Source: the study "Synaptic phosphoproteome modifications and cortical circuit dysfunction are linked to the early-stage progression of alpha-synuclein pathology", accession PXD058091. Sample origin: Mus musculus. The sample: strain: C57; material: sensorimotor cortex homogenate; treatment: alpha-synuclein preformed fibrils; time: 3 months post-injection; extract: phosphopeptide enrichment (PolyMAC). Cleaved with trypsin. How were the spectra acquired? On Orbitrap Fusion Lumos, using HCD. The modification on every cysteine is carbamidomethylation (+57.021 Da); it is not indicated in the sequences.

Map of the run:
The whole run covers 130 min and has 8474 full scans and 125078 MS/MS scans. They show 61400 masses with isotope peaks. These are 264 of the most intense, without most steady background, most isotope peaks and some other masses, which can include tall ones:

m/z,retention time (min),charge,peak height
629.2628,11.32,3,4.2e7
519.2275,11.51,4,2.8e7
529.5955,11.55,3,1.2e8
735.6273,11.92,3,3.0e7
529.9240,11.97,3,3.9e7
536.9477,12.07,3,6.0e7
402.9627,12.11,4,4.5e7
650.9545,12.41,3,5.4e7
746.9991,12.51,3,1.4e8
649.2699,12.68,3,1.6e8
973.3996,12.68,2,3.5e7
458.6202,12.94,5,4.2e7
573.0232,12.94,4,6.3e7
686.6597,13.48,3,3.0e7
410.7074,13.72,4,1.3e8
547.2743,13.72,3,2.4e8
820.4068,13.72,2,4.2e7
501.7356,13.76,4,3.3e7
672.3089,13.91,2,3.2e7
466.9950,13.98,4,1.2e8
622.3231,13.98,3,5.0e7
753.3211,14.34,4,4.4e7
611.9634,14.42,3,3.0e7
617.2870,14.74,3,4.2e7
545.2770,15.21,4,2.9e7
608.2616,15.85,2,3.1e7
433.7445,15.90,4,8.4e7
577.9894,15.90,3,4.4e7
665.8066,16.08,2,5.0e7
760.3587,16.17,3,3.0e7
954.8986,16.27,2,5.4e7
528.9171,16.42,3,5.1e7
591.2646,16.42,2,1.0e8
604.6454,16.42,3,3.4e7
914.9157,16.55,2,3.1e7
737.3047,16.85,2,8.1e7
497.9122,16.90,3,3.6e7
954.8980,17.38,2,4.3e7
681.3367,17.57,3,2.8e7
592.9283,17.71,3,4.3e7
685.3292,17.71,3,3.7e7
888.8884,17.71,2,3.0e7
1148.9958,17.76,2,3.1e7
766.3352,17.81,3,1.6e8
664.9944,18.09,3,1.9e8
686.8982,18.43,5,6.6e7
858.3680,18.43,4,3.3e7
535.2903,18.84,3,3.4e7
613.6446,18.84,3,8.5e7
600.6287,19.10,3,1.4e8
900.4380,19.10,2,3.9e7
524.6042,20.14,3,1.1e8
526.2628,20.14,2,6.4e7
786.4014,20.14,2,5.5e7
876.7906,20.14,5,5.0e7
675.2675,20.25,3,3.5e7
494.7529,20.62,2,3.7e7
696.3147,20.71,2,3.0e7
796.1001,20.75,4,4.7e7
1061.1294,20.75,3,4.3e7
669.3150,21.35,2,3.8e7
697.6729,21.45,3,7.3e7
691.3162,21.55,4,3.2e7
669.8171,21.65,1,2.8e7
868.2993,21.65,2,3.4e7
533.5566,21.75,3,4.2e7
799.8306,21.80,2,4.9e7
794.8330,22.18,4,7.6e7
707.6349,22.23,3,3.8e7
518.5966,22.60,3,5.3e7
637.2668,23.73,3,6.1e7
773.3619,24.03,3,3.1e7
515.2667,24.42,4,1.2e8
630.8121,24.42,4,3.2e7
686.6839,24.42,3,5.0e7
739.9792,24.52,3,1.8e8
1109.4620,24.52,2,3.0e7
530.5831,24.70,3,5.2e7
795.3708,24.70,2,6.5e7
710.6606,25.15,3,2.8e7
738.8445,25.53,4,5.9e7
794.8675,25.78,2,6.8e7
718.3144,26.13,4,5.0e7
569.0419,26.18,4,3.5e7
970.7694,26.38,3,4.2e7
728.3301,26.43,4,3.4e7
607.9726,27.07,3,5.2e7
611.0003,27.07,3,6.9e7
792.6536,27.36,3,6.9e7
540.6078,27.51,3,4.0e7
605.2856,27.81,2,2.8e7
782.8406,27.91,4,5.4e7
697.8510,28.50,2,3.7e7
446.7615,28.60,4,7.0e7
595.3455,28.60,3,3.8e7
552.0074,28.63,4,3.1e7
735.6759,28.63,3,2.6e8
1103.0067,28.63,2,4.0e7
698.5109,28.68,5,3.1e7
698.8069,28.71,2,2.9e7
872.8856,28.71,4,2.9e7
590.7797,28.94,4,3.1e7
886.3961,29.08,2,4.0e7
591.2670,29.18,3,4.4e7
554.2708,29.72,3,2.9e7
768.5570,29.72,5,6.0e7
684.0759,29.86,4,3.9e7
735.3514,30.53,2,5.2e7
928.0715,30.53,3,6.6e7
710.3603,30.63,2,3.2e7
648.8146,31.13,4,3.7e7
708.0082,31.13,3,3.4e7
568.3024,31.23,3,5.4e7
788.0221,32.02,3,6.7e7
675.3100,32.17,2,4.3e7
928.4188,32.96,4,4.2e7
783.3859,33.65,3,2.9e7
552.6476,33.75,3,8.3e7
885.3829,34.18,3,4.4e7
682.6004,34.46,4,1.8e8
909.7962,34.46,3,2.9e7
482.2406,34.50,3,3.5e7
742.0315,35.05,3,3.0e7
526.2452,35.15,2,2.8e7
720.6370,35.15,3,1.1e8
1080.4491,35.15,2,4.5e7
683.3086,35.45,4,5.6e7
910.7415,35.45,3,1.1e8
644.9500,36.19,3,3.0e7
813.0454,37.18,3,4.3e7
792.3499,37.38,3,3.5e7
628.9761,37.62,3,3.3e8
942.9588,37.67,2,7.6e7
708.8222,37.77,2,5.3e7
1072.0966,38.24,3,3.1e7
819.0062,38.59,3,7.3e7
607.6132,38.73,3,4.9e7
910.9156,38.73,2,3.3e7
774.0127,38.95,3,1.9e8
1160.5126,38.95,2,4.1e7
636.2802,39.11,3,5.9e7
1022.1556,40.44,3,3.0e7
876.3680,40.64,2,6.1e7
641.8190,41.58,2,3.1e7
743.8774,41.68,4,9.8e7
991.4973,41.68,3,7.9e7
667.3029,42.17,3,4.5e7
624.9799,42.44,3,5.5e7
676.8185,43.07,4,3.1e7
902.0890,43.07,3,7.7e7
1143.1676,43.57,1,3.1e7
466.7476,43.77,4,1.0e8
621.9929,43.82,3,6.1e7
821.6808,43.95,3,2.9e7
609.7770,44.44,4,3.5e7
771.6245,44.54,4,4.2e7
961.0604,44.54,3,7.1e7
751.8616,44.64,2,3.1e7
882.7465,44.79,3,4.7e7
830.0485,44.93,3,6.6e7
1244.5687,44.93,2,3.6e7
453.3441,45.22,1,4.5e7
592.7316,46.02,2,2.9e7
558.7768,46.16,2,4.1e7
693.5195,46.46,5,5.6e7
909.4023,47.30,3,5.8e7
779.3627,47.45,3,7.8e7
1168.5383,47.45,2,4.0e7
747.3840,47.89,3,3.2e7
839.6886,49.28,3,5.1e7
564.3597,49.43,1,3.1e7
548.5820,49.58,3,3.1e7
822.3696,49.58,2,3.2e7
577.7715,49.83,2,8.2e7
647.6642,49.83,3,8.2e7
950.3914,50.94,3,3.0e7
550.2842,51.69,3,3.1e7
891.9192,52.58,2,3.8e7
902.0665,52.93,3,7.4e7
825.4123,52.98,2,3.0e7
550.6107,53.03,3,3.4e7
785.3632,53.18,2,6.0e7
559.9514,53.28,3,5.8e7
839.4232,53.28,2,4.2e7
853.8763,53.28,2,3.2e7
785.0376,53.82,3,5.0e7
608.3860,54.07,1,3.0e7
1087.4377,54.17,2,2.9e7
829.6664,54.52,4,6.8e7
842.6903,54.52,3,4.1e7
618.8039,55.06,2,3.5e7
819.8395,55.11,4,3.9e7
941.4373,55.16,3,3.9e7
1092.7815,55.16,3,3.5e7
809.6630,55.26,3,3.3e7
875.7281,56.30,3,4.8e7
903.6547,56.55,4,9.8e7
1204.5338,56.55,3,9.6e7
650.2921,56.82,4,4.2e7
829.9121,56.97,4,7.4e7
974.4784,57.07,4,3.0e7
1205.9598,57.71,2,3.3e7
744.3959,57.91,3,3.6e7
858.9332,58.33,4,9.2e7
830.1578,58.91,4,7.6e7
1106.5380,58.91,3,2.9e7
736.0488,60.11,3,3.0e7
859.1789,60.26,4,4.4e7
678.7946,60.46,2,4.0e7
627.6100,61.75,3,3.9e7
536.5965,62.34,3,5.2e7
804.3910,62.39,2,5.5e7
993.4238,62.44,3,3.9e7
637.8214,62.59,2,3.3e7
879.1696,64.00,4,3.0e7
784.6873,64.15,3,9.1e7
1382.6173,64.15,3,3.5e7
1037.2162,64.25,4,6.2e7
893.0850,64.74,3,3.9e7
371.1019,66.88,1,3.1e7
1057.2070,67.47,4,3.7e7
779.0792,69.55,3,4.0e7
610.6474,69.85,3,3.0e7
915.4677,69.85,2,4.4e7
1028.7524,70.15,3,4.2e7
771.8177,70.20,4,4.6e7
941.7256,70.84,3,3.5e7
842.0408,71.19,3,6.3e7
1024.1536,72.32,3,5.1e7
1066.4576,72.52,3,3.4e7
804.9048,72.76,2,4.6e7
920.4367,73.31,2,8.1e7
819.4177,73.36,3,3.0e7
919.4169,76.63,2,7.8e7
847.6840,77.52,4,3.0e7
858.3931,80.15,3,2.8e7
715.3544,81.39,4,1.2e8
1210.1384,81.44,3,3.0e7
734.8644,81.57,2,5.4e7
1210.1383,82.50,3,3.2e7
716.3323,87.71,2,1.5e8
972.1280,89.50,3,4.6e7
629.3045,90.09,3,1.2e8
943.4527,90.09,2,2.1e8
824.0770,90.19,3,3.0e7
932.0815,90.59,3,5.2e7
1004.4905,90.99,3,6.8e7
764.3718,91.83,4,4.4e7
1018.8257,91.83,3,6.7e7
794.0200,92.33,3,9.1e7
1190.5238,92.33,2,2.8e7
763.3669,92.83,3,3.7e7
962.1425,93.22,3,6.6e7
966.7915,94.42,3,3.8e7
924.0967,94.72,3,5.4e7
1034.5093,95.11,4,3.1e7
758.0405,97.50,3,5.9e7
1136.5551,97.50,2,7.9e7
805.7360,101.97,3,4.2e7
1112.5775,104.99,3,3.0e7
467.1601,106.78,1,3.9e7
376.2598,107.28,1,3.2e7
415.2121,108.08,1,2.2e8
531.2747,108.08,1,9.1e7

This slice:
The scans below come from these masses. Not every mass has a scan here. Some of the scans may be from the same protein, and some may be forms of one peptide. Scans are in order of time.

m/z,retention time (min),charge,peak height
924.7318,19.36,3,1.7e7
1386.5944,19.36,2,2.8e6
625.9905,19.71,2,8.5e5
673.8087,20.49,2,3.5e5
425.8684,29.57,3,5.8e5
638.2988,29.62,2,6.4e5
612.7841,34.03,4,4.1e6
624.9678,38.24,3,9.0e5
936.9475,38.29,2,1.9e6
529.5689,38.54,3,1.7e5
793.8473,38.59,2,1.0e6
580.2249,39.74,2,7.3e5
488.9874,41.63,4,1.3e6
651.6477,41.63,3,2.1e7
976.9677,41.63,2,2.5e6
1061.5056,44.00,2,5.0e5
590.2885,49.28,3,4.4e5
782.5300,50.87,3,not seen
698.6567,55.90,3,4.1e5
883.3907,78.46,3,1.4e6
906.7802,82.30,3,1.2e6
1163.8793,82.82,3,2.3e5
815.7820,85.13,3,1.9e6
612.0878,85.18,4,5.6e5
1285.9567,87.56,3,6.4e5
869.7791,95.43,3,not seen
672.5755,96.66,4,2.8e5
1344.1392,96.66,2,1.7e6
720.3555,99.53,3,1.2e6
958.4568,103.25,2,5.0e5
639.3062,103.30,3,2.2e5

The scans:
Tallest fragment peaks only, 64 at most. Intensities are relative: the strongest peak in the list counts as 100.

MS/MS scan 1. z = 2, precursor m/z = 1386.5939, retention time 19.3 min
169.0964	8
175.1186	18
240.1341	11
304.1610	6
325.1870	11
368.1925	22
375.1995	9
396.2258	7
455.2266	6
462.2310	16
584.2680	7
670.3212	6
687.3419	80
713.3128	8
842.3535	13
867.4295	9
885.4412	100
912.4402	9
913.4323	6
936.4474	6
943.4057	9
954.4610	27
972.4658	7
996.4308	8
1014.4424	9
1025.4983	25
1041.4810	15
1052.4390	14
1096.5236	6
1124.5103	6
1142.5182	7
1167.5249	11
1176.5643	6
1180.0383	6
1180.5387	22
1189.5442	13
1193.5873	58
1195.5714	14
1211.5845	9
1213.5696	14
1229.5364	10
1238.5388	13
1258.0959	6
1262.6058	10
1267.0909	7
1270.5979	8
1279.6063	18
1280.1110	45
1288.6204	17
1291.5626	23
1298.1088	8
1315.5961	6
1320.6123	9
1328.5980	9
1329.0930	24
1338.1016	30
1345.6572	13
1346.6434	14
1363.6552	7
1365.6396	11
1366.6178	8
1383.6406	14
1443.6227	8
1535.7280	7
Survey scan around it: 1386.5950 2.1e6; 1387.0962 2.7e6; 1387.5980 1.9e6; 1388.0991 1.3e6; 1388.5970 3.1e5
Assigned peaks:
y1 +R	175.1186
y2 +E	304.1610
y3 +A	375.1995
y4 +S	462.2310
y6 +PQ	687.3419
y8 +PT	885.4412
y9 +S[+79.9663]	1052.4390
y12 +PAA	1291.5626
b9	912.4402
b10 +E	1041.4810
b11 +T	1142.5182
b12 +A	1213.5696
y6-NH3	670.3212
y8-H2O	867.4295
y9-H3PO4	954.4610
y10-H3PO4	1025.4983
y11-H3PO4	1096.5236
y12-H3PO4	1193.5873
b11-H2O	1124.5103
b14-H3PO4	1383.6406
internal PA	169.0964
internal PAA	240.1341
internal PAAQ	368.1925
internal PAAQS	455.2266
internal PAAQSE	584.2680
Ranked matches:
- AKPAAQSEEETATS[+79.9663]PAAS[+79.9663]PTPQSAER [high]
Protein: Eukaryotic translation initiation factor 3 subunit B (Eif3b, Q8JZQ9)

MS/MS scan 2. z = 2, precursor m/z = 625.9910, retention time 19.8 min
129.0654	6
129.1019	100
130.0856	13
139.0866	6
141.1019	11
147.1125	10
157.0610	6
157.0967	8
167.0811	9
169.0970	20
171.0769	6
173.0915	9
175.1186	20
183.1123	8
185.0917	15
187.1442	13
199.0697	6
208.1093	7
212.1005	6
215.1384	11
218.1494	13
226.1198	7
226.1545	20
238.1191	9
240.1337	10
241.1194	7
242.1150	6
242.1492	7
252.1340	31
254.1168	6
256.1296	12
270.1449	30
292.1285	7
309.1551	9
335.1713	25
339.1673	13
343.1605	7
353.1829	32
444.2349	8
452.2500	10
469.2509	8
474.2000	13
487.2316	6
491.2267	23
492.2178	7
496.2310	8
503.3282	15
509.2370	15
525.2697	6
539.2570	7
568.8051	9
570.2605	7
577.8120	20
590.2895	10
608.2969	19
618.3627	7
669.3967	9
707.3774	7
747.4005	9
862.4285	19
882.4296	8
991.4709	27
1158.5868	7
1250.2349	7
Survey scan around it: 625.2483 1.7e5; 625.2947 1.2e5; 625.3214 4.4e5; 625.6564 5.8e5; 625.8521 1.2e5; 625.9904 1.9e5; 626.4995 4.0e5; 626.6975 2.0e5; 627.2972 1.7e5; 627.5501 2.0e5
Assigned peaks: nothing assigned
Ranked matches: not identified

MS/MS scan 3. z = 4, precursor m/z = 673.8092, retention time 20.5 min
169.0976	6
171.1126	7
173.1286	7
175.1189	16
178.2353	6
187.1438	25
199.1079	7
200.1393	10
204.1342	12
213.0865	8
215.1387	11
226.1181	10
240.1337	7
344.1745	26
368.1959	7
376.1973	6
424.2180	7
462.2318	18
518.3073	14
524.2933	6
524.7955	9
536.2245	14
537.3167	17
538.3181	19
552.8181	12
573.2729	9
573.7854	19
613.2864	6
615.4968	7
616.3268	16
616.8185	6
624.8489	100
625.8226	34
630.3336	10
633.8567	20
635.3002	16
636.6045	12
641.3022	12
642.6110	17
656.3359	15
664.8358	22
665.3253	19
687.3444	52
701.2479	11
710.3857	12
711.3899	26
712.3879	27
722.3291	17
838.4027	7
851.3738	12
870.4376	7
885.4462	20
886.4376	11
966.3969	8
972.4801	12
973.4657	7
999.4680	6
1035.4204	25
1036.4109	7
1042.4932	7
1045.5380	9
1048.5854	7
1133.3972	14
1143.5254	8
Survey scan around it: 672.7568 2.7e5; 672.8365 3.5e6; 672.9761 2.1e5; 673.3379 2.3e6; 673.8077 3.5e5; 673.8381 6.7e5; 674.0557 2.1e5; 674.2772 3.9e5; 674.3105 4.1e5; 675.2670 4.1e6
Assigned peaks:
y1 +R	175.1189
y4 +SAE	462.2318
y6 +PQ	687.3444
y6++	344.1745
y8 +PT	885.4462
y9 +S	972.4801
b2 +AK	200.1393
y5-NH3	573.2729
Ranked matches:
- AKPAAQSEEETATS[+79.9663]PAASPTPQSAER [very low]
- AKPAAQS[+79.9663]EEETATSPAASPTPQSAER [very low]
- AKPAAQSEEET[+79.9663]ATSPAASPTPQSAER [very low]
- AKPAAQSEEETAT[+79.9663]SPAASPTPQSAER [very low]
Protein: Eukaryotic translation initiation factor 3 subunit B (Eif3b, Q8JZQ9), if the peptide is right

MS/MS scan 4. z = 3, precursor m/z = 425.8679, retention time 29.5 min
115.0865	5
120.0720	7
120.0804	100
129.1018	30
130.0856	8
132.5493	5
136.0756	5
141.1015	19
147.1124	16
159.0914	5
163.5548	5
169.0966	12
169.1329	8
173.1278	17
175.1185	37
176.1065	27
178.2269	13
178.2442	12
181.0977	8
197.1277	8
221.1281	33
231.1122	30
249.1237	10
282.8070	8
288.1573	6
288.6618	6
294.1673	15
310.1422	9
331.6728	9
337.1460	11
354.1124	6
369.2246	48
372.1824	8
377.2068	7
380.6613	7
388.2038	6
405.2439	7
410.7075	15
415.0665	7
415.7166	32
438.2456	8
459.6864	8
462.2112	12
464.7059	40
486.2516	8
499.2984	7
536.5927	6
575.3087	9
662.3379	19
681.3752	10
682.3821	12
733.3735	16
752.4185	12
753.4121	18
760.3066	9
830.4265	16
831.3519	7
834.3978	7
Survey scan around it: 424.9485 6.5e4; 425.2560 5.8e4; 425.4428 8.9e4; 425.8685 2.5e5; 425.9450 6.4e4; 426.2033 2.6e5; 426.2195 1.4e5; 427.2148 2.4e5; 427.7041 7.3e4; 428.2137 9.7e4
Assigned peaks:
y1 +R	175.1185
y3 +PP	369.2246
y5++ +HS[+79.9663]	337.1460
y6++ +S	380.6613
y7 +A	831.3519
y8++ +P	464.7059
y8+++	310.1422
b2 +FT	249.1237
y4-H3PO4	438.2456
y5-H3PO4	575.3087
y5-H3PO4++	288.1573
y6-H3PO4	662.3379
y6-H3PO4++	331.6728
y7-H3PO4	733.3735
y8-H3PO4	830.4265
y8-H3PO4++	415.7166
b2-H2O	231.1122
a2	221.1281
internal PA-CO	141.1015
internal PA	169.0966
internal VP-CO	169.1329
internal VP	197.1277
imm F	120.0804
Ranked matches:
- FTVPASHS[+79.9663]PPR [very high]
Protein: Neuronal tyrosine-phosphorylated phosphoinositide-3-kinase adapter 2 (Nyap2, Q8BM65)

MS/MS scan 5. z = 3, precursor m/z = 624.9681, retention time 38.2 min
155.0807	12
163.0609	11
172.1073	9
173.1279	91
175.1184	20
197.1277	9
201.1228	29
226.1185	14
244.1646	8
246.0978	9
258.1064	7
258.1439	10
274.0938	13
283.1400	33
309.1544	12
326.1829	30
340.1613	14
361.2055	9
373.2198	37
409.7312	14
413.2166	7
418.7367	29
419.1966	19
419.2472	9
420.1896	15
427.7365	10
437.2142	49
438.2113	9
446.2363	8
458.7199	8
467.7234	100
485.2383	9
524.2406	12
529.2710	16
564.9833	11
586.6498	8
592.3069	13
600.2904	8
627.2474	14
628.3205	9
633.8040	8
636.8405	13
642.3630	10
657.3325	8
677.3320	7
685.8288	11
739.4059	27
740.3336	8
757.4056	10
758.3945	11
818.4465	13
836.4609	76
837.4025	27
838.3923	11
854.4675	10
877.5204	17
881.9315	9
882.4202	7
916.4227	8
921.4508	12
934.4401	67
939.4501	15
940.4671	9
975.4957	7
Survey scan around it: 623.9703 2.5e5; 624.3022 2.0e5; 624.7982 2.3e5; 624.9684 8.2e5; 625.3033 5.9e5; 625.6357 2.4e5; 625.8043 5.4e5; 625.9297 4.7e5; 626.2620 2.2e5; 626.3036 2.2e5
Assigned peaks:
y1 +R	175.1184
y3 +PT	373.2198
y5 +SS[+79.9663]	627.2474
y6 +L	740.3336
y7++ +P	419.1966
y8 +P	934.4401
y8++	467.7234
y13++	685.8288
b2 +SI	201.1228
b3 +G	258.1439
b7	600.2904
b11	939.4501
y5-H3PO4	529.2710
y6-H3PO4	642.3630
y7-H3PO4	739.4059
y8-H3PO4	836.4609
y8-H2O	916.4227
y8-H3PO4++	418.7367
y8-H2O++	458.7199
y13-H3PO4++	636.8405
b6-H2O	485.2383
b11-H2O	921.4508
a2	173.1279
precursor-H3PO4+++	592.3069
internal PG	155.0807
internal QP	226.1185
internal PGQ	283.1400
internal PGPG	309.1544
internal GPGQ	340.1613
internal PGPGQ	437.2142
Ranked matches:
- SIGSASPGPGQPPLSS[+79.9663]PTR [high]
- SIGSASPGPGQPPLS[+79.9663]SPTR [very low]
Protein: Palmitoyltransferase ZDHHC5 (Zdhhc5, Q8VDZ4)

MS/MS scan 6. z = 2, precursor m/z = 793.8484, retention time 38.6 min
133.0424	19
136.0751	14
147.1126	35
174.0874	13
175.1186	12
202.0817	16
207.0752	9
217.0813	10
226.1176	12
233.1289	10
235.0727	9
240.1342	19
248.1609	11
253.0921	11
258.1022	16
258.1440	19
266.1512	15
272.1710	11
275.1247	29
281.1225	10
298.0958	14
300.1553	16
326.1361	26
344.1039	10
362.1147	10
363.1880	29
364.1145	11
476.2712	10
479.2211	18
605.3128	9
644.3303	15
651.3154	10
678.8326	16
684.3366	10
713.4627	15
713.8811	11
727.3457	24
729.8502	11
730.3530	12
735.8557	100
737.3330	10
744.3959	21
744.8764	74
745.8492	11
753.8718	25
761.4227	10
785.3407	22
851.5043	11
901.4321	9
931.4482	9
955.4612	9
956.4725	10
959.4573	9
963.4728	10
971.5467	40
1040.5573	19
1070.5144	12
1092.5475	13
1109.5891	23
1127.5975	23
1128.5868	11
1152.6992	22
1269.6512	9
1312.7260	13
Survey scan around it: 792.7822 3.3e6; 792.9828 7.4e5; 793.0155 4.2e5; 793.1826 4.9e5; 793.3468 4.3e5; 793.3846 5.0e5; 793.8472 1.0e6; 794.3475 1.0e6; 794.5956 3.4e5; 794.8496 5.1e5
Assigned peaks:
y1 +K	147.1126
y3 +SE	363.1880
y4 +L	476.2712
y5 +E	605.3128
y6 +R	761.4227
y8 +PL	971.5467
b2 +NS	202.0817
b3 +C	362.1147
y2-H2O	258.1440
y6-NH3	744.3959
y10-H3PO4	1127.5975
y11-H3PO4++	644.3303
b3-H2O	344.1039
a2	174.0874
precursor-NH3++	785.3407
imm C(cam)	133.0424
Ranked matches:
- NSCSS[+79.9663]PLRELSEK [high]
- NSCS[+79.9663]SPLRELSEK [very low]
Protein: A-kinase anchor protein 10, mitochondrial (Akap10, O88845)

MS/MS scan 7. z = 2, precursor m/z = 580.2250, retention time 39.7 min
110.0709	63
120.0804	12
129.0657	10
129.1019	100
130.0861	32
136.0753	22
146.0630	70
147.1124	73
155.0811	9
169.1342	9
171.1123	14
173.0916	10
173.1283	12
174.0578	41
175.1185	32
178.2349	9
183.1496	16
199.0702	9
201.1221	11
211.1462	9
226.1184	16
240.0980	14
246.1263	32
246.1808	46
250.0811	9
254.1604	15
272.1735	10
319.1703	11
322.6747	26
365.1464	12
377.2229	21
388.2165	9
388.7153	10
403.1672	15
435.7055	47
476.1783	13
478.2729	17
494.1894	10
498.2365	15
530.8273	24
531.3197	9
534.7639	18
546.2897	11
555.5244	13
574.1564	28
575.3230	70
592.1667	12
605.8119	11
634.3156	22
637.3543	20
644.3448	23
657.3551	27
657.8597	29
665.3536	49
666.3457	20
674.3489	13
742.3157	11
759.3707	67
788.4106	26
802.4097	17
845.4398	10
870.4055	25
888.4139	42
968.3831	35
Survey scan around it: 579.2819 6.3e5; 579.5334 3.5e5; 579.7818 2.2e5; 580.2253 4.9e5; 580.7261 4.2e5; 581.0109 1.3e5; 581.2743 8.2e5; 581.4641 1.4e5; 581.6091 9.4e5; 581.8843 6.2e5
Assigned peaks:
y1 +K	147.1124
y2 +V	246.1808
y3 +M	377.2229
y4 +T	478.2729
y5 +P	575.3230
y6 +S[+79.9663]	742.3157
b1 +[+42.0106]-M	174.0578
y1-H2O	129.1019
y1-NH3	130.0861
y6-H3PO4	644.3448
y6-H3PO4++	322.6747
y7-H3PO4	759.3707
y8-H3PO4	888.4139
y8-H2O	968.3831
a1	146.0630
Ranked matches:
- [+42.0106]-MEDS[+79.9663]PTMVK [very high]
Protein: Urea transporter 1 (Slc14a1, Q8VHL0)

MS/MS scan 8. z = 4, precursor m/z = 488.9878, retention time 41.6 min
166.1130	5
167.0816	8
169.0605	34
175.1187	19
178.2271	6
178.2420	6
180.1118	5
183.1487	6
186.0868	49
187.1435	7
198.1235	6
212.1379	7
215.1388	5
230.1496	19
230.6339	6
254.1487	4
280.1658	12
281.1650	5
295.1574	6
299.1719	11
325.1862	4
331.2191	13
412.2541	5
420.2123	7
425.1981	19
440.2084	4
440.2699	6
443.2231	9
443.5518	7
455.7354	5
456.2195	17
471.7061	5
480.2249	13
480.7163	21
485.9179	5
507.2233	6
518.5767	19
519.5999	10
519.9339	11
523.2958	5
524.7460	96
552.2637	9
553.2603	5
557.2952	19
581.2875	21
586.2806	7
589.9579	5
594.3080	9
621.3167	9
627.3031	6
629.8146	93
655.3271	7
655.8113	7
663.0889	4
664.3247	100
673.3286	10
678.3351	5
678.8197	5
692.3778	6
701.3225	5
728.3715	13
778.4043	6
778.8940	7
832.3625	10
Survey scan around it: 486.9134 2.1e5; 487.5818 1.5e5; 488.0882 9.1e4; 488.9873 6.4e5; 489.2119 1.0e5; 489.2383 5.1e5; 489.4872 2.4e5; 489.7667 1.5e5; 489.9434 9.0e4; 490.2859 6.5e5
Assigned peaks:
y1 +R	175.1187
y2 +R	331.2191
y2++	166.1130
y3++ +E	230.6339
y4++ +E	295.1574
y6++ +ME	425.1981
y8++ +AQ	524.7460
y9++ +L	581.2875
y10++ +P	629.8146
y10+++	420.2123
y12+++ +KS[+79.9663]	518.5767
y13+++ +T	552.2637
y14+++ +L	589.9579
b2 +GQ	186.0868
b3 +L	299.1719
y5-NH3	701.3225
y6-NH3	832.3625
y7-NH3++	480.7163
y11-H3PO4++	664.3247
y12-H3PO4++	728.3715
y13-H3PO4++	778.8940
b2-NH3	169.0605
b3-H2O	281.1650
internal LT-CO	187.1435
internal TK-H2O	212.1379
internal LT	215.1388
internal TK	230.1496
Ranked matches:
- GQLTKS[+79.9663]PLAQMEEERR [very high]
Protein: Septin-7 (Septin7, O55131)

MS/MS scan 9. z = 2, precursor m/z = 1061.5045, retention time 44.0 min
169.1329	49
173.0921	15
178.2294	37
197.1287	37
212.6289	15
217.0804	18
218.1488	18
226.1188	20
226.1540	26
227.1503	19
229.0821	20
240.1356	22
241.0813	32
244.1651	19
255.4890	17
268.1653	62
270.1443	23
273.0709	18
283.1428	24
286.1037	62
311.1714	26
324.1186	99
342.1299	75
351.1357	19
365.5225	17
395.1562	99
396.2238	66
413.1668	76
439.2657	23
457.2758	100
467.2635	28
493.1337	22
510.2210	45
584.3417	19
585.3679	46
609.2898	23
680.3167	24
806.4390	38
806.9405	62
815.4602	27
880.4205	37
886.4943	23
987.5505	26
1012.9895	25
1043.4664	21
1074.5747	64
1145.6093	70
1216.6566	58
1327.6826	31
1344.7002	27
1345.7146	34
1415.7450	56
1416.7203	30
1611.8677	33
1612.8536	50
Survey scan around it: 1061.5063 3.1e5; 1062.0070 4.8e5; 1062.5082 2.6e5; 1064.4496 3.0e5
Assigned peaks:
y2 +AK	218.1488
y5 +PAA	457.2758
y6 +K	585.3679
y8 +TE	815.4602
y9 +A	886.4943
y10 +T	987.5505
y11 +S	1074.5747
y12 +A	1145.6093
y13 +A	1216.6566
y14 +Q	1344.7002
y15 +A	1415.7450
y17 +PV	1611.8677
y17++	806.4390
y14-NH3	1327.6826
b2-H3PO4	241.0813
b3-H3PO4	342.1299
b4-H3PO4	413.1668
b4-H2O	493.1337
b5-H3PO4	510.2210
b6-H3PO4	609.2898
b7-H3PO4	680.3167
internal PV-CO	169.1329
internal TA	173.0921
internal PV	197.1287
internal KP	226.1540
internal PAA	240.1356
internal APV	268.1653
internal TAP	270.1443
internal PAAA	311.1714
internal PVAQ	396.2238
internal PVAQA	467.2635
y17++ isotope	806.9405
y14 isotope	1345.7146
Ranked matches:
- [+42.0106]-S[+79.9663]ETAPVAQAASTATEKPAAAK [low]
- [+42.0106]-SET[+79.9663]APVAQAASTATEKPAAAK [low]
Protein: Histone H1.1 (H1-1, P43275)

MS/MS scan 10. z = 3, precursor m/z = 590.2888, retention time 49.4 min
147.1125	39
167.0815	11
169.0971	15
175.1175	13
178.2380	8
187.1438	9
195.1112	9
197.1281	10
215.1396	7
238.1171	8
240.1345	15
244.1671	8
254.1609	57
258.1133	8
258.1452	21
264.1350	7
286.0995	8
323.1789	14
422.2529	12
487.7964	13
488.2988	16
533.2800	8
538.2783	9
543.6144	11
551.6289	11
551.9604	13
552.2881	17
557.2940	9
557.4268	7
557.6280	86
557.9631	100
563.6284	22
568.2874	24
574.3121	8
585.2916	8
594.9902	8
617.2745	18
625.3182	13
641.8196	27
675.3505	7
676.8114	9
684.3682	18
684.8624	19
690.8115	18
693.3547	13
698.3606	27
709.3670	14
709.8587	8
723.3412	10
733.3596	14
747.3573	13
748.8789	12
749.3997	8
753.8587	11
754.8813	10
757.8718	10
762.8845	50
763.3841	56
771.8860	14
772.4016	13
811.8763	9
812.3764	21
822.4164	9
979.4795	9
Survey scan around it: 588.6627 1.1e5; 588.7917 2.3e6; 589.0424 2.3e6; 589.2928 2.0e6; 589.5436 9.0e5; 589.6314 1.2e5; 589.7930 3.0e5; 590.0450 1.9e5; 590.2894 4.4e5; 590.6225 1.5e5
Assigned peaks:
y1 +K	147.1125
y10++	625.3182
b2 +RP	254.1609
b5 +S[+79.9663]VP	617.2745
b11++	690.8115
b12++ +L	747.3573
b13++ +E	811.8763
y2-H2O	258.1452
y12-H3PO4++	709.3670
b3-H3PO4	323.1789
b4-H3PO4	422.2529
b10-H3PO4++	568.2874
b11-H3PO4++	641.8196
b12-H3PO4++	698.3606
b13-H3PO4++	762.8845
precursor-H3PO4+++	557.6280
precursor-H3PO4+++ isotope	557.9631
b13-H3PO4++ isotope	763.3841
Ranked matches:
- RPS[+79.9663]VPMAREEFLEK [very high]
Protein: Tubulin polyglutamylase complex subunit 1 (Tpgs1, Q99MS8)

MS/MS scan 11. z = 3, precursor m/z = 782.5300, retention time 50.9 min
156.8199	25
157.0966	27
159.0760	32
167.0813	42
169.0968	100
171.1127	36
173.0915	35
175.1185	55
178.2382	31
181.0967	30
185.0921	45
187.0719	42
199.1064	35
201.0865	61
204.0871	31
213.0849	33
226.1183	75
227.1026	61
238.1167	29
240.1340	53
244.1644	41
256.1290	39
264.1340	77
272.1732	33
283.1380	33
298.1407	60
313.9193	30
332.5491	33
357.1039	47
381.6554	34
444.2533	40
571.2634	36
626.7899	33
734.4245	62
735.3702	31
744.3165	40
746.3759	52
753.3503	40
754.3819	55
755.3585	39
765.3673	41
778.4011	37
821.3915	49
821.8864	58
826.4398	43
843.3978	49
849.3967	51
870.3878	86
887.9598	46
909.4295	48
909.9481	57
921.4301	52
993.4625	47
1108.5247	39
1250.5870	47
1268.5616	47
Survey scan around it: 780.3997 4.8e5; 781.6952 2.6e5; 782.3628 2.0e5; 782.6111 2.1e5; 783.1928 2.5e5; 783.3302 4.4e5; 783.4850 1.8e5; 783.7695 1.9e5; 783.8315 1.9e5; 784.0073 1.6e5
Assigned peaks: nothing assigned
Ranked matches: unknown

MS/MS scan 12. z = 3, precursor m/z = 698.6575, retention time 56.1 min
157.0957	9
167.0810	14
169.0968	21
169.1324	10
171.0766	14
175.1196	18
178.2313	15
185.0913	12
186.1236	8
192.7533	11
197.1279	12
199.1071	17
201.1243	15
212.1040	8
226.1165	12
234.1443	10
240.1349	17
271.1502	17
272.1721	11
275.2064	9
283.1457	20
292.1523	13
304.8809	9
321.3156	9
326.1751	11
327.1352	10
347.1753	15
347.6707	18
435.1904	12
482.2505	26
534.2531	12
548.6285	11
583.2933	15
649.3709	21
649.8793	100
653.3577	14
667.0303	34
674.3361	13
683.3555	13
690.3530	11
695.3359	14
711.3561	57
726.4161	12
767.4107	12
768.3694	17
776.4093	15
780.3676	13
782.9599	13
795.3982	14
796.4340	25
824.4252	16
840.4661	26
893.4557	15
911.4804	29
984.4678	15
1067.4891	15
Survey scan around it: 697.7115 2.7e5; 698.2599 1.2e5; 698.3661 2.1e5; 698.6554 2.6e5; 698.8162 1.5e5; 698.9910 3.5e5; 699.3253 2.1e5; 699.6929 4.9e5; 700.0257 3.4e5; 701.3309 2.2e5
Assigned peaks:
y5	653.3577
y6 +D	768.3694
b2 +RN	271.1502
b4 +PN	482.2505
b5 +T	583.2933
b5++	292.1523
b6 +Q	711.3561
b7 +L	824.4252
b8 +S	911.4804
y8-H3PO4	984.4678
b5-H2O++	283.1457
b6-H2O++	347.1753
b6-NH3++	347.6707
b8-H2O	893.4557
Ranked matches:
- RNPNTQLSTS[+79.9663]FDETYIK [moderate]
- RNPNTQLS[+79.9663]TSFDETYIK [very low]
- RNPNTQLST[+79.9663]SFDETYIK [very low]
Protein: Neuronal tyrosine-phosphorylated phosphoinositide-3-kinase adapter 2 (Nyap2, Q8BM65)

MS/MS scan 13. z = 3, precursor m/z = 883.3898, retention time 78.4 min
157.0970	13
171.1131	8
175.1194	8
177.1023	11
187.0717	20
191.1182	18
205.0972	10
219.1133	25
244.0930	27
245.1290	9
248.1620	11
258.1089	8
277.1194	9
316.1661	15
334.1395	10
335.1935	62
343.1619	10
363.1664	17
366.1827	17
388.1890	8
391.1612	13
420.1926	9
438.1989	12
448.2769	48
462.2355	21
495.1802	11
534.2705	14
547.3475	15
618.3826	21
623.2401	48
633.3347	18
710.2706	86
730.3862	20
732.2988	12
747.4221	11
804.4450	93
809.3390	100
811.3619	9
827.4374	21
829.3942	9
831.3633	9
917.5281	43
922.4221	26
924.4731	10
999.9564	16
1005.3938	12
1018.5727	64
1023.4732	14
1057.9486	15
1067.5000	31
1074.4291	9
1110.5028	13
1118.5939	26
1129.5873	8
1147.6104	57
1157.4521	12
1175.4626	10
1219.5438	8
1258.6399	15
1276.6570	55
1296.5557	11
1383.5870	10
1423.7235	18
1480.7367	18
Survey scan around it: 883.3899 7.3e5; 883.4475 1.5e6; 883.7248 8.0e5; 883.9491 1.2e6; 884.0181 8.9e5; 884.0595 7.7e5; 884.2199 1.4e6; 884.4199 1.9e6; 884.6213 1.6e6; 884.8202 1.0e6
Assigned peaks:
y1 +R	175.1194
y3 +CC	495.1802
y5 +GA	623.2401
y6 +S	710.2706
y7 +V	809.3390
y8 +I	922.4221
y9 +T	1023.4732
y10 +S	1110.5028
y12 +GE	1296.5557
y13 +S	1383.5870
y20++	1057.9486
b2 +AF	219.1133
b3 +F	366.1827
b5 +PA	534.2705
a2	191.1182
internal FPA	316.1661
Ranked matches:
- AFFPAPPSSS[+79.9663]PVSGESTIVSGACCR [low]
- AFFPAPPSS[+79.9663]SPVSGESTIVSGACCR [very low]
- AFFPAPPS[+79.9663]SSPVSGESTIVSGACCR [very low]
- AFFPAPPSSSPVS[+79.9663]GESTIVSGACCR [very low]
Protein: Phospholipid phosphatase-related protein type 2 (Plppr2, Q8VCY8)
Probable second peptide in the scan: VGEGFEETLGEAVISTK, 2+, precursor 883.45. Ions: b2 157.0970, y2 248.1620, y3 335.1935, b4 343.1619, y4 448.2769, y5 547.3475, y6 618.3826, y7 747.4221, y8 804.4450, y9 917.5281, y10 1018.5727, b12 1219.5438, y12 1276.6570, y13 1423.7235

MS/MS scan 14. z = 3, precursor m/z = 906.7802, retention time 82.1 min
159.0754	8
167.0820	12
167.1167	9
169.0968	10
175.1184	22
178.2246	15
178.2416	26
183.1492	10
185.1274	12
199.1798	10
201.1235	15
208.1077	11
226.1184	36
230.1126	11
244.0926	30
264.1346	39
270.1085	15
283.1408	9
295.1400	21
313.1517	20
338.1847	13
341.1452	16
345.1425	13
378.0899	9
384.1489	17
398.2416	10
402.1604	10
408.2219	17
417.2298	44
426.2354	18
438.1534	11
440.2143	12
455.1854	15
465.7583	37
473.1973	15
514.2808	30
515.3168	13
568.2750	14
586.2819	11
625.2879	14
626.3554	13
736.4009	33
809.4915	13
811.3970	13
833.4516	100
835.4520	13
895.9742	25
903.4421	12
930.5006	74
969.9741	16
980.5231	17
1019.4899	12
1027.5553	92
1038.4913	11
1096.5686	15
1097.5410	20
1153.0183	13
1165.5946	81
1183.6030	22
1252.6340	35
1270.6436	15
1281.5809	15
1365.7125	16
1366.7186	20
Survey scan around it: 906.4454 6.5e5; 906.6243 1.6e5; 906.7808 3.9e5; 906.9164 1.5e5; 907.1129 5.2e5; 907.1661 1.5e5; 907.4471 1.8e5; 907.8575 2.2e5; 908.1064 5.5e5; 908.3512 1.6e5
Assigned peaks:
y1 +R	175.1184
y2 +Y	338.1847
y6	736.4009
y7 +P	833.4516
y7++	417.2298
y8 +P	930.5006
y8++	465.7583
y9 +P	1027.5553
y9++	514.2808
y11 +SS[+79.9663]	1281.5809
b2 +DQ	244.0926
b3 +T	345.1425
b4 +G	402.1604
b5 +A	473.1973
b6 +L	586.2819
b9 +GPA	811.3970
y7-H2O++	408.2219
y10-H3PO4	1096.5686
y11-H3PO4	1183.6030
y12-H3PO4	1270.6436
b4-H2O	384.1489
b5-H2O	455.1854
b6-H2O	568.2750
b7-H2O	625.2879
b12-NH3	1019.4899
internal TG	159.0754
internal PA	169.0968
internal AL	185.1274
internal SI	201.1235
internal GPA	226.1184
internal QT	230.1126
internal PGAS	313.1517
internal PGASI	426.2354
Ranked matches:
- DQTGALGPAPGASILSSS[+79.9663]PPPPSTLYR with an M+1 precursor [high]
- DQTGALGPAPGASILSS[+79.9663]SPPPPSTLYR with an M+1 precursor [very low]
Protein: Neuronal tyrosine-phosphorylated phosphoinositide-3-kinase adapter 2 (Nyap2, Q8BM65)

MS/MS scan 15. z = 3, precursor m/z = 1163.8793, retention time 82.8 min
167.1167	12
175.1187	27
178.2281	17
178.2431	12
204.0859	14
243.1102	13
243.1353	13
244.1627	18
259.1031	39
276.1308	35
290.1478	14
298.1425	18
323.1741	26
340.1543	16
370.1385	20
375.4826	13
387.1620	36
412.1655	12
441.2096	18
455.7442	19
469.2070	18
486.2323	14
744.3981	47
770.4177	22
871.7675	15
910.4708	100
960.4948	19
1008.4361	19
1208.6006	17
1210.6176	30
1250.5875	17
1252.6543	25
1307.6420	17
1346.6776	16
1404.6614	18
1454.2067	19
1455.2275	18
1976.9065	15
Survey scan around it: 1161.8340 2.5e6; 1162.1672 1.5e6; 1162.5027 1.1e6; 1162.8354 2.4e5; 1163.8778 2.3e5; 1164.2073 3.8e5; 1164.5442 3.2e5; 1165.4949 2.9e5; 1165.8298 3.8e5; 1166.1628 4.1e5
Assigned peaks:
y1 +R	175.1187
y2 +D	290.1478
y6	744.3981
y8 +PS[+79.9663]	1008.4361
y10 +EI	1250.5875
b3 +SGN	259.1031
b4 +Q	387.1620
b5 +V	486.2323
y8-H3PO4	910.4708
y8-H3PO4++	455.7442
b4-NH3	370.1385
b5-NH3	469.2070
internal NQ	243.1102
internal EI	243.1353
Ranked matches:
- SGNQVSEYISNTFLDKQNDVEIPS[+79.9663]PTQKDR [high]
Protein: Phosphodiesterase (Pde4b, B1AWC9)

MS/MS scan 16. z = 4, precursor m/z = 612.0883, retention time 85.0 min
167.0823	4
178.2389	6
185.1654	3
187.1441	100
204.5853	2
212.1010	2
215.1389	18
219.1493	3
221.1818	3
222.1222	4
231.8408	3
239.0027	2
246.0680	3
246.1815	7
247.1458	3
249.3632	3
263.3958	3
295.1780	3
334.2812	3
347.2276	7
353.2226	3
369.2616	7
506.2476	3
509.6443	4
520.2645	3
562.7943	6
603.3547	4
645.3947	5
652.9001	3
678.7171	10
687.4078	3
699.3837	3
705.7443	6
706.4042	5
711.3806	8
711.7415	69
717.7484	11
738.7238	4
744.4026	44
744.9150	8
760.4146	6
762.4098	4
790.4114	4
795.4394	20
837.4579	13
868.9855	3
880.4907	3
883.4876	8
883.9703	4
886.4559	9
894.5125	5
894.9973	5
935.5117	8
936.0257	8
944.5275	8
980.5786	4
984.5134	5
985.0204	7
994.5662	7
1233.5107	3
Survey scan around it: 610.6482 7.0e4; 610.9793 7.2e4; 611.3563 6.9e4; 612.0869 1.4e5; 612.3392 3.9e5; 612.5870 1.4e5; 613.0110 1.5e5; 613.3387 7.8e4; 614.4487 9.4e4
Assigned peaks:
y2 +VK	246.1815
y3 +T	347.2276
y6 +GQI	645.3947
y7 +D	760.4146
y18+++	711.3806
y19+++ +V	744.4026
b2 +TI	215.1389
b16-H3PO4++	880.4907
b17-H3PO4++	944.5275
b17-H2O++	984.5134
a2	187.1441
internal VIR	369.2616
b17-H2O++ isotope	985.0204
Ranked matches:
- TIVIRPPFLRPEVS[+79.9663]DGQITVK [high]
Protein: Palmitoyltransferase ZDHHC5 (Zdhhc5, Q8VDZ4)

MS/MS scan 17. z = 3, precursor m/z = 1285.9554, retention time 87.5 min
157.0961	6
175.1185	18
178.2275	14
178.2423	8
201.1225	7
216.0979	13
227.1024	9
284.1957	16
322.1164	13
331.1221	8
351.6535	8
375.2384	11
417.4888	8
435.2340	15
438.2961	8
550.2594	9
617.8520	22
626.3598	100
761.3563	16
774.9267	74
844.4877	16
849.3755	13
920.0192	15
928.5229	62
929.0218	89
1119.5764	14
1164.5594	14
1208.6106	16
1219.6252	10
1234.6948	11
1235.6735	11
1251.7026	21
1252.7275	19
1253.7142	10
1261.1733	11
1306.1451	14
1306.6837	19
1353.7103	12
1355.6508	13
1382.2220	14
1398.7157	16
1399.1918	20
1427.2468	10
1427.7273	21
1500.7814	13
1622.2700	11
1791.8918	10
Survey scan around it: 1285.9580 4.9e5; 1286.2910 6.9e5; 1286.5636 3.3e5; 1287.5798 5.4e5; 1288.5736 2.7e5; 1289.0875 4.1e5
Assigned peaks:
y1 +R	175.1185
y3 +LS	375.2384
y8	844.4877
y12	1251.7026
y12++	626.3598
y15++ +PAE	774.9267
y18++ +PPL	928.5229
b3 +GLL	284.1957
y12-NH3	1234.6948
y12-NH3++	617.8520
internal LS	201.1225
internal SQ	216.0979
internal EP	227.1024
internal SGGE	331.1221
y18++ isotope	929.0218
Ranked matches:
- GLLSQNGSFGPSPVSGGECS[+79.9663]PPLPAEPPGRPLSATLSR with an M+2 precursor [very low]
- GLLSQNGSFGPS[+79.9663]PVSGGECSPPLPAEPPGRPLSATLSR with an M+2 precursor [very low]
- GLLS[+79.9663]QN[+0.9840]GSFGPSPVSGGECSPPLPAEPPGRPLSATLSR with an M+1 precursor [very low]
- GLLSQNGSFGPSPVS[+79.9663]GGECSPPLPAEPPGRPLSATLSR with an M+2 precursor [very low]
Protein: Transport and Golgi organization protein 1 homolog (Mia3, Q8BI84), if the peptide is right

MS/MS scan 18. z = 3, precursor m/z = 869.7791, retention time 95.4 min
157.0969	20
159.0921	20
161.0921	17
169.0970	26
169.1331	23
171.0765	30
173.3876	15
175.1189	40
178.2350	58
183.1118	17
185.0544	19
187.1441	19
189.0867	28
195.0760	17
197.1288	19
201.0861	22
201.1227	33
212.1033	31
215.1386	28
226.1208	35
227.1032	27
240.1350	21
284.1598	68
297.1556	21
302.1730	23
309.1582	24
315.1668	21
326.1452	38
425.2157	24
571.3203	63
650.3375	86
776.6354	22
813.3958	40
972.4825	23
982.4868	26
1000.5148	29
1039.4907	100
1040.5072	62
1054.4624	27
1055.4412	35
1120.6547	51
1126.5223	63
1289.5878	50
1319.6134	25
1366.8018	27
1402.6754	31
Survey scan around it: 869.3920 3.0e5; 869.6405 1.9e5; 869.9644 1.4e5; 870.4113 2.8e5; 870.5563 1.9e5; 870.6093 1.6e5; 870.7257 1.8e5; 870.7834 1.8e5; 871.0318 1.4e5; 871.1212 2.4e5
Assigned peaks:
y1 +R	175.1189
y6	650.3375
y7 +Y	813.3958
y9 +PE	1039.4907
y10 +S	1126.5223
y11 +Y	1289.5878
y12 +L	1402.6754
b2 +ST	189.0867
b3 +L	302.1730
b2-H2O	171.0765
b3-H2O	284.1598
a2	161.0921
internal INS-H2O	297.1556
internal INS	315.1668
Ranked matches:
- STLINSLFLTDLYSPEYPGPSHR [high]
Protein: Septin-7 (Septin7, O55131)

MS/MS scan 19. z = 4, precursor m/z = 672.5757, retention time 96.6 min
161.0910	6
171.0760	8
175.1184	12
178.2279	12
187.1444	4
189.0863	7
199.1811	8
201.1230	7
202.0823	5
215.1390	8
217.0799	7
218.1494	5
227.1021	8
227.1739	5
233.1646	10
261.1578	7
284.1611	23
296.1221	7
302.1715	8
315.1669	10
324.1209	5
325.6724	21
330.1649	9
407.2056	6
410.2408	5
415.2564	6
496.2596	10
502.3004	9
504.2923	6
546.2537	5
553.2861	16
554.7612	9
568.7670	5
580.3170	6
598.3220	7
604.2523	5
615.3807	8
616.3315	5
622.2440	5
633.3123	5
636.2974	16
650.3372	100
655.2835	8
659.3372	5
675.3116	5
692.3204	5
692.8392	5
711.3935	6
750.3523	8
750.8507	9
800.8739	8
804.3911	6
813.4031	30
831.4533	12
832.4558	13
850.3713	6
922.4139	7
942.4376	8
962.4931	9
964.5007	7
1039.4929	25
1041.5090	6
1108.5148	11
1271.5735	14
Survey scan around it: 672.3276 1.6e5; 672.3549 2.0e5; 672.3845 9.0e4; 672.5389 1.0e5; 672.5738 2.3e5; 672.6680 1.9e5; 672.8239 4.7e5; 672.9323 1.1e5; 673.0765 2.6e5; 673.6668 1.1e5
Compared with scan 18, the neutral mass is about 79.96 Da heavier. Recurring here: that scan's b2, b3, y1, y6, y7 and y9.
Assigned peaks:
y1 +R	175.1184
y4 +PSH	496.2596
y5 +G	553.2861
y6 +P	650.3372
y6++	325.6724
y7 +Y	813.4031
y7++	407.2056
y8 +E	942.4376
y9 +P	1039.4929
b2 +ST	189.0863
b3 +L	302.1715
b4 +I	415.2564
b6 +NS	616.3315
y6-NH3	633.3123
y10-H3PO4	1108.5148
y10-H3PO4++	554.7612
y11-H3PO4	1271.5735
y11-H3PO4++	636.2974
y12-H3PO4++	692.8392
y13-H3PO4++	750.3523
y14-H3PO4++	800.8739
b2-H2O	171.0760
b3-H2O	284.1611
b6-H2O	598.3220
b7-H2O	711.3935
a2	161.0910
internal TL-CO	187.1444
internal LI-CO	199.1811
internal SL	201.1230
internal NS	202.0823
internal TL	215.1390
internal TD	217.0799
internal PE	227.1021
internal LI	227.1739
internal LF-CO	233.1646
internal LF	261.1578
internal INS	315.1669
internal LTD	330.1649
y13-H3PO4++ isotope	750.8507
Ranked matches:
- STLINSLFLTDLYS[+79.9663]PEYPGPSHR [very high]
Protein: Septin-7 (Septin7, O55131)
Probable second peptide in the scan: FTLSCTETLMSELGNIAK, 3+, precursor 672.33. Ions: y2 218.1494, y5 502.3004, y6 615.3807, y8 831.4533, y9 962.4931

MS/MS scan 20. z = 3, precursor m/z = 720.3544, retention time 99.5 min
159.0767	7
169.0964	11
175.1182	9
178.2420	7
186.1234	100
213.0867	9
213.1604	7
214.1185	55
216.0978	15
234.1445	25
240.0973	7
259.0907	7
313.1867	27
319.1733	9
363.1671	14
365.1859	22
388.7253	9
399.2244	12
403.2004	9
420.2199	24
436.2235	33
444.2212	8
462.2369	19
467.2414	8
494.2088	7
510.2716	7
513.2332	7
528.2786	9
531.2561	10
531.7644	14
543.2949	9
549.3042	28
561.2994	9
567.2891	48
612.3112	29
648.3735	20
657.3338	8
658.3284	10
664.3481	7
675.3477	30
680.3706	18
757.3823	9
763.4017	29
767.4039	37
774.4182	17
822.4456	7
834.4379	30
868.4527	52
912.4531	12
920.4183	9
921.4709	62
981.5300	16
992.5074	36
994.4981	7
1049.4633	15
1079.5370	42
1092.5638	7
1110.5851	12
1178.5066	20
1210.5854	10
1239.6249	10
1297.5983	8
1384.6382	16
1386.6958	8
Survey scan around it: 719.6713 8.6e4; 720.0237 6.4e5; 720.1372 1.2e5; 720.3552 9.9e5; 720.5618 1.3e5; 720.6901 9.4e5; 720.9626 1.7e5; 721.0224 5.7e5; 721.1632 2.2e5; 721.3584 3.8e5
Assigned peaks:
y1 +R	175.1182
y3 +SG	319.1733
y4 +T	420.2199
y5 +F	567.2891
y6 +L	680.3706
y7 +S	767.4039
y8 +T	868.4527
y9 +L	981.5300
y10 +E	1110.5851
y11 +E	1239.6249
b5	543.2949
b8 +S[+79.9663]PL	920.4183
b9 +E	1049.4633
b10 +E	1178.5066
y4-NH3	403.2004
y10-H2O	1092.5638
b6-H3PO4	612.3112
b8-H3PO4	822.4456
Ranked matches:
- SRTPTS[+79.9663]PLEELTSLFTSGR [high]
- SRT[+79.9663]PTSPLEELTSLFTSGR [very low]
Protein: Neuronal tyrosine-phosphorylated phosphoinositide-3-kinase adapter 2 (Nyap2, Q8BM65)
Probable second peptide in the scan: NVVSQFVSSMSASADVLAMSK, 3+, precursor 720.02. Ions: b2 214.1185, y2 234.1445, b3 313.1867, y3 365.1859, y4 436.2235, b5 528.2786, y5 549.3042, y6 648.3735, b6 675.3477, y7 763.4017, b7 774.4182, y8 834.4379, y9 921.4709, y10 992.5074, y11 1079.5370, y12 1210.5854, y14 1384.6382

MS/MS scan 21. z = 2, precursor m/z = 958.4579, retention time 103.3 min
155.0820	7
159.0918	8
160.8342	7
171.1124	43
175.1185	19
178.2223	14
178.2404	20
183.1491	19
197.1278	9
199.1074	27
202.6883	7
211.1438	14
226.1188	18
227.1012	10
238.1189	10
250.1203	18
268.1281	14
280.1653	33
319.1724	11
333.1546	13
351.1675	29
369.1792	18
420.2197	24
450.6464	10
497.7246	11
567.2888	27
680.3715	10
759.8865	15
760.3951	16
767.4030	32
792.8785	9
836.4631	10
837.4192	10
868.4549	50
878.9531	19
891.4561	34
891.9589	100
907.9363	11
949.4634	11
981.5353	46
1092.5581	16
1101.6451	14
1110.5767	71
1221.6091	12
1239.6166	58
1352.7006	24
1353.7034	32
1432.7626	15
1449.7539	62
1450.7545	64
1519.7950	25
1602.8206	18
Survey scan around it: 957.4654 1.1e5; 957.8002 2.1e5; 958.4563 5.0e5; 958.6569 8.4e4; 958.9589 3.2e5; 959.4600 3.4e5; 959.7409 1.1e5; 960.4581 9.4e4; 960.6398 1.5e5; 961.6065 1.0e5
Relative to scan 20, the neutral mass is about 243.14 Da lighter. Shared peaks include scan 20's y4, y5, y6, y7, y8, y9, y10 and y11.
Assigned peaks:
y1 +R	175.1185
y3 +SG	319.1724
y4 +T	420.2197
y5 +F	567.2888
y6 +L	680.3715
y7 +S	767.4030
y8 +T	868.4549
y9 +L	981.5353
y10 +E	1110.5767
y11 +E	1239.6166
y12 +L	1352.7006
y13 +P	1449.7539
y16++ +PTS[+79.9663]	907.9363
b2 +TP	199.1074
y10-H2O	1092.5581
y11-H2O	1221.6091
y14-H3PO4++	759.8865
b4-H3PO4	369.1792
a2	171.1124
internal PL-CO	183.1491
internal PL	211.1438
y14-H3PO4++ isotope	760.3951
y12 isotope	1353.7034
y13 isotope	1450.7545
Ranked matches:
- TPTS[+79.9663]PLEELTSLFTSGR [high]
Protein: Neuronal tyrosine-phosphorylated phosphoinositide-3-kinase adapter 2 (Nyap2, Q8BM65)

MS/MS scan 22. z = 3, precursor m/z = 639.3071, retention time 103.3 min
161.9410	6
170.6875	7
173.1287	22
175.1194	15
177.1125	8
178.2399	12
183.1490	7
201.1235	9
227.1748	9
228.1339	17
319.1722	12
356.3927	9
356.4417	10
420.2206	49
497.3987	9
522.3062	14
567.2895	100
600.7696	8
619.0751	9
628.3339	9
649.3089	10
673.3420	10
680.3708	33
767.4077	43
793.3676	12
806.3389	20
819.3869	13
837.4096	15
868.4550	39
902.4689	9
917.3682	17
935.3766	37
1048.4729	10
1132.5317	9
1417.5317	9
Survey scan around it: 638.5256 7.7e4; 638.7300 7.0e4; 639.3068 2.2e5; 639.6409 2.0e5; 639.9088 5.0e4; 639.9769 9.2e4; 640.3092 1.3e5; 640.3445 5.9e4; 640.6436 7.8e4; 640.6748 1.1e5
Assigned peaks:
y1 +R	175.1194
y3 +SG	319.1722
y4 +T	420.2206
y5 +F	567.2895
y6 +L	680.3708
y7 +S	767.4077
y8 +T	868.4550
b7	806.3389
b8 +E	935.3766
b9 +L	1048.4729
b8-H3PO4	837.4096
b8-H2O	917.3682
internal SL-CO	173.1287
internal SL	201.1235
Ranked matches:
- T[+79.9663]PTSPLEELTSLFTSGR [low]
- TPTS[+79.9663]PLEELTSLFTSGR [low]
- TPT[+79.9663]SPLEELTSLFTSGR [very low]
Protein: Neuronal tyrosine-phosphorylated phosphoinositide-3-kinase adapter 2 (Nyap2, Q8BM65)

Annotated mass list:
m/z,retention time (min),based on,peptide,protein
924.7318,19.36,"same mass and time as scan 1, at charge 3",AKPAAQSEEETATS[+79.9663]PAAS[+79.9663]PTPQSAER,Eif3b
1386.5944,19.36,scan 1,AKPAAQSEEETATS[+79.9663]PAAS[+79.9663]PTPQSAER,Eif3b
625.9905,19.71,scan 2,no label,-
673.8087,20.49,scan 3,AKPAAQSEEETATS[+79.9663]PAASPTPQSAER (only a guess),"Eif3b, if the peptide is right"
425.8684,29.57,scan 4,FTVPASHS[+79.9663]PPR,Nyap2
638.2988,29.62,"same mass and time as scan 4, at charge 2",FTVPASHS[+79.9663]PPR,Nyap2
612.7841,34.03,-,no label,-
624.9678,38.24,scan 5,SIGSASPGPGQPPLSS[+79.9663]PTR (site uncertain),Zdhhc5
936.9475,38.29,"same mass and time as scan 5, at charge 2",SIGSASPGPGQPPLSS[+79.9663]PTR (site uncertain),Zdhhc5
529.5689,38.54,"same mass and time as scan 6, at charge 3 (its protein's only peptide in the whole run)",NSCSS[+79.9663]PLRELSEK (site uncertain),Akap10 (rests on one peptide)
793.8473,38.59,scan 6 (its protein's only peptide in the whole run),NSCSS[+79.9663]PLRELSEK (site uncertain),Akap10 (rests on one peptide)
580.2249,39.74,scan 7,[+42.0106]-MEDS[+79.9663]PTMVK,Slc14a1
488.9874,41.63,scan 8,GQLTKS[+79.9663]PLAQMEEERR,Septin7
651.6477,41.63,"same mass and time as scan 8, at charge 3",GQLTKS[+79.9663]PLAQMEEERR,Septin7
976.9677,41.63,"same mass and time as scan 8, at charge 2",GQLTKS[+79.9663]PLAQMEEERR,Septin7
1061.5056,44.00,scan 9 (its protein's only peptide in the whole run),[+42.0106]-S[+79.9663]ETAPVAQAASTATEKPAAAK (site uncertain),H1-1 (rests on one peptide)
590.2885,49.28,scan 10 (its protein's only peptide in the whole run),RPS[+79.9663]VPMAREEFLEK,Tpgs1 (rests on one peptide)
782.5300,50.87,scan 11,no label,-
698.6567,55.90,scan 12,RNPNTQLSTS[+79.9663]FDETYIK (site uncertain),Nyap2
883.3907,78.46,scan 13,AFFPAPPSSS[+79.9663]PVSGESTIVSGACCR (site uncertain),Plppr2
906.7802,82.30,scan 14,DQTGALGPAPGASILSSS[+79.9663]PPPPSTLYR with an M+1 precursor (site uncertain),Nyap2
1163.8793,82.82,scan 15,SGNQVSEYISNTFLDKQNDVEIPS[+79.9663]PTQKDR,Pde4b
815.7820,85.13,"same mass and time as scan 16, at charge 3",TIVIRPPFLRPEVS[+79.9663]DGQITVK,Zdhhc5
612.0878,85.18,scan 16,TIVIRPPFLRPEVS[+79.9663]DGQITVK,Zdhhc5
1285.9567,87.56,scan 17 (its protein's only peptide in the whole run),GLLSQNGSFGPSPVSGGECS[+79.9663]PPLPAEPPGRPLSATLSR with an M+2 precursor (only a guess),"Mia3, if the peptide is right (rests on one peptide)"
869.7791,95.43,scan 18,STLINSLFLTDLYSPEYPGPSHR,Septin7
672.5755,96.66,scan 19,STLINSLFLTDLYS[+79.9663]PEYPGPSHR,Septin7
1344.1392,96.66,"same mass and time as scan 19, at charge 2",STLINSLFLTDLYS[+79.9663]PEYPGPSHR,Septin7
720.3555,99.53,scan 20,SRTPTS[+79.9663]PLEELTSLFTSGR (site uncertain),Nyap2
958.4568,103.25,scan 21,TPTS[+79.9663]PLEELTSLFTSGR,Nyap2
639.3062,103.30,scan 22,T[+79.9663]PTSPLEELTSLFTSGR (site uncertain),Nyap2

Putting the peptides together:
- Scans 4, 12, 14, 20, 21 and 22: 5 peptides of Neuronal tyrosine-phosphorylated phosphoinositide-3-kinase adapter 2 (Nyap2, Q8BM65). These scans cover residues 177-187, 229-245, 425-451 and 533-551 of its 682 residues.
- Scans 5 and 16: 2 peptides of Palmitoyltransferase ZDHHC5 (Zdhhc5, Q8VDZ4). These scans cover residues 261-281 and 679-697 of its 715 residues.
- Scans 8, 18 and 19: 2 peptides of Septin-7 (Septin7, O55131). These scans cover residues 63-85 and 328-343 of its 436 residues.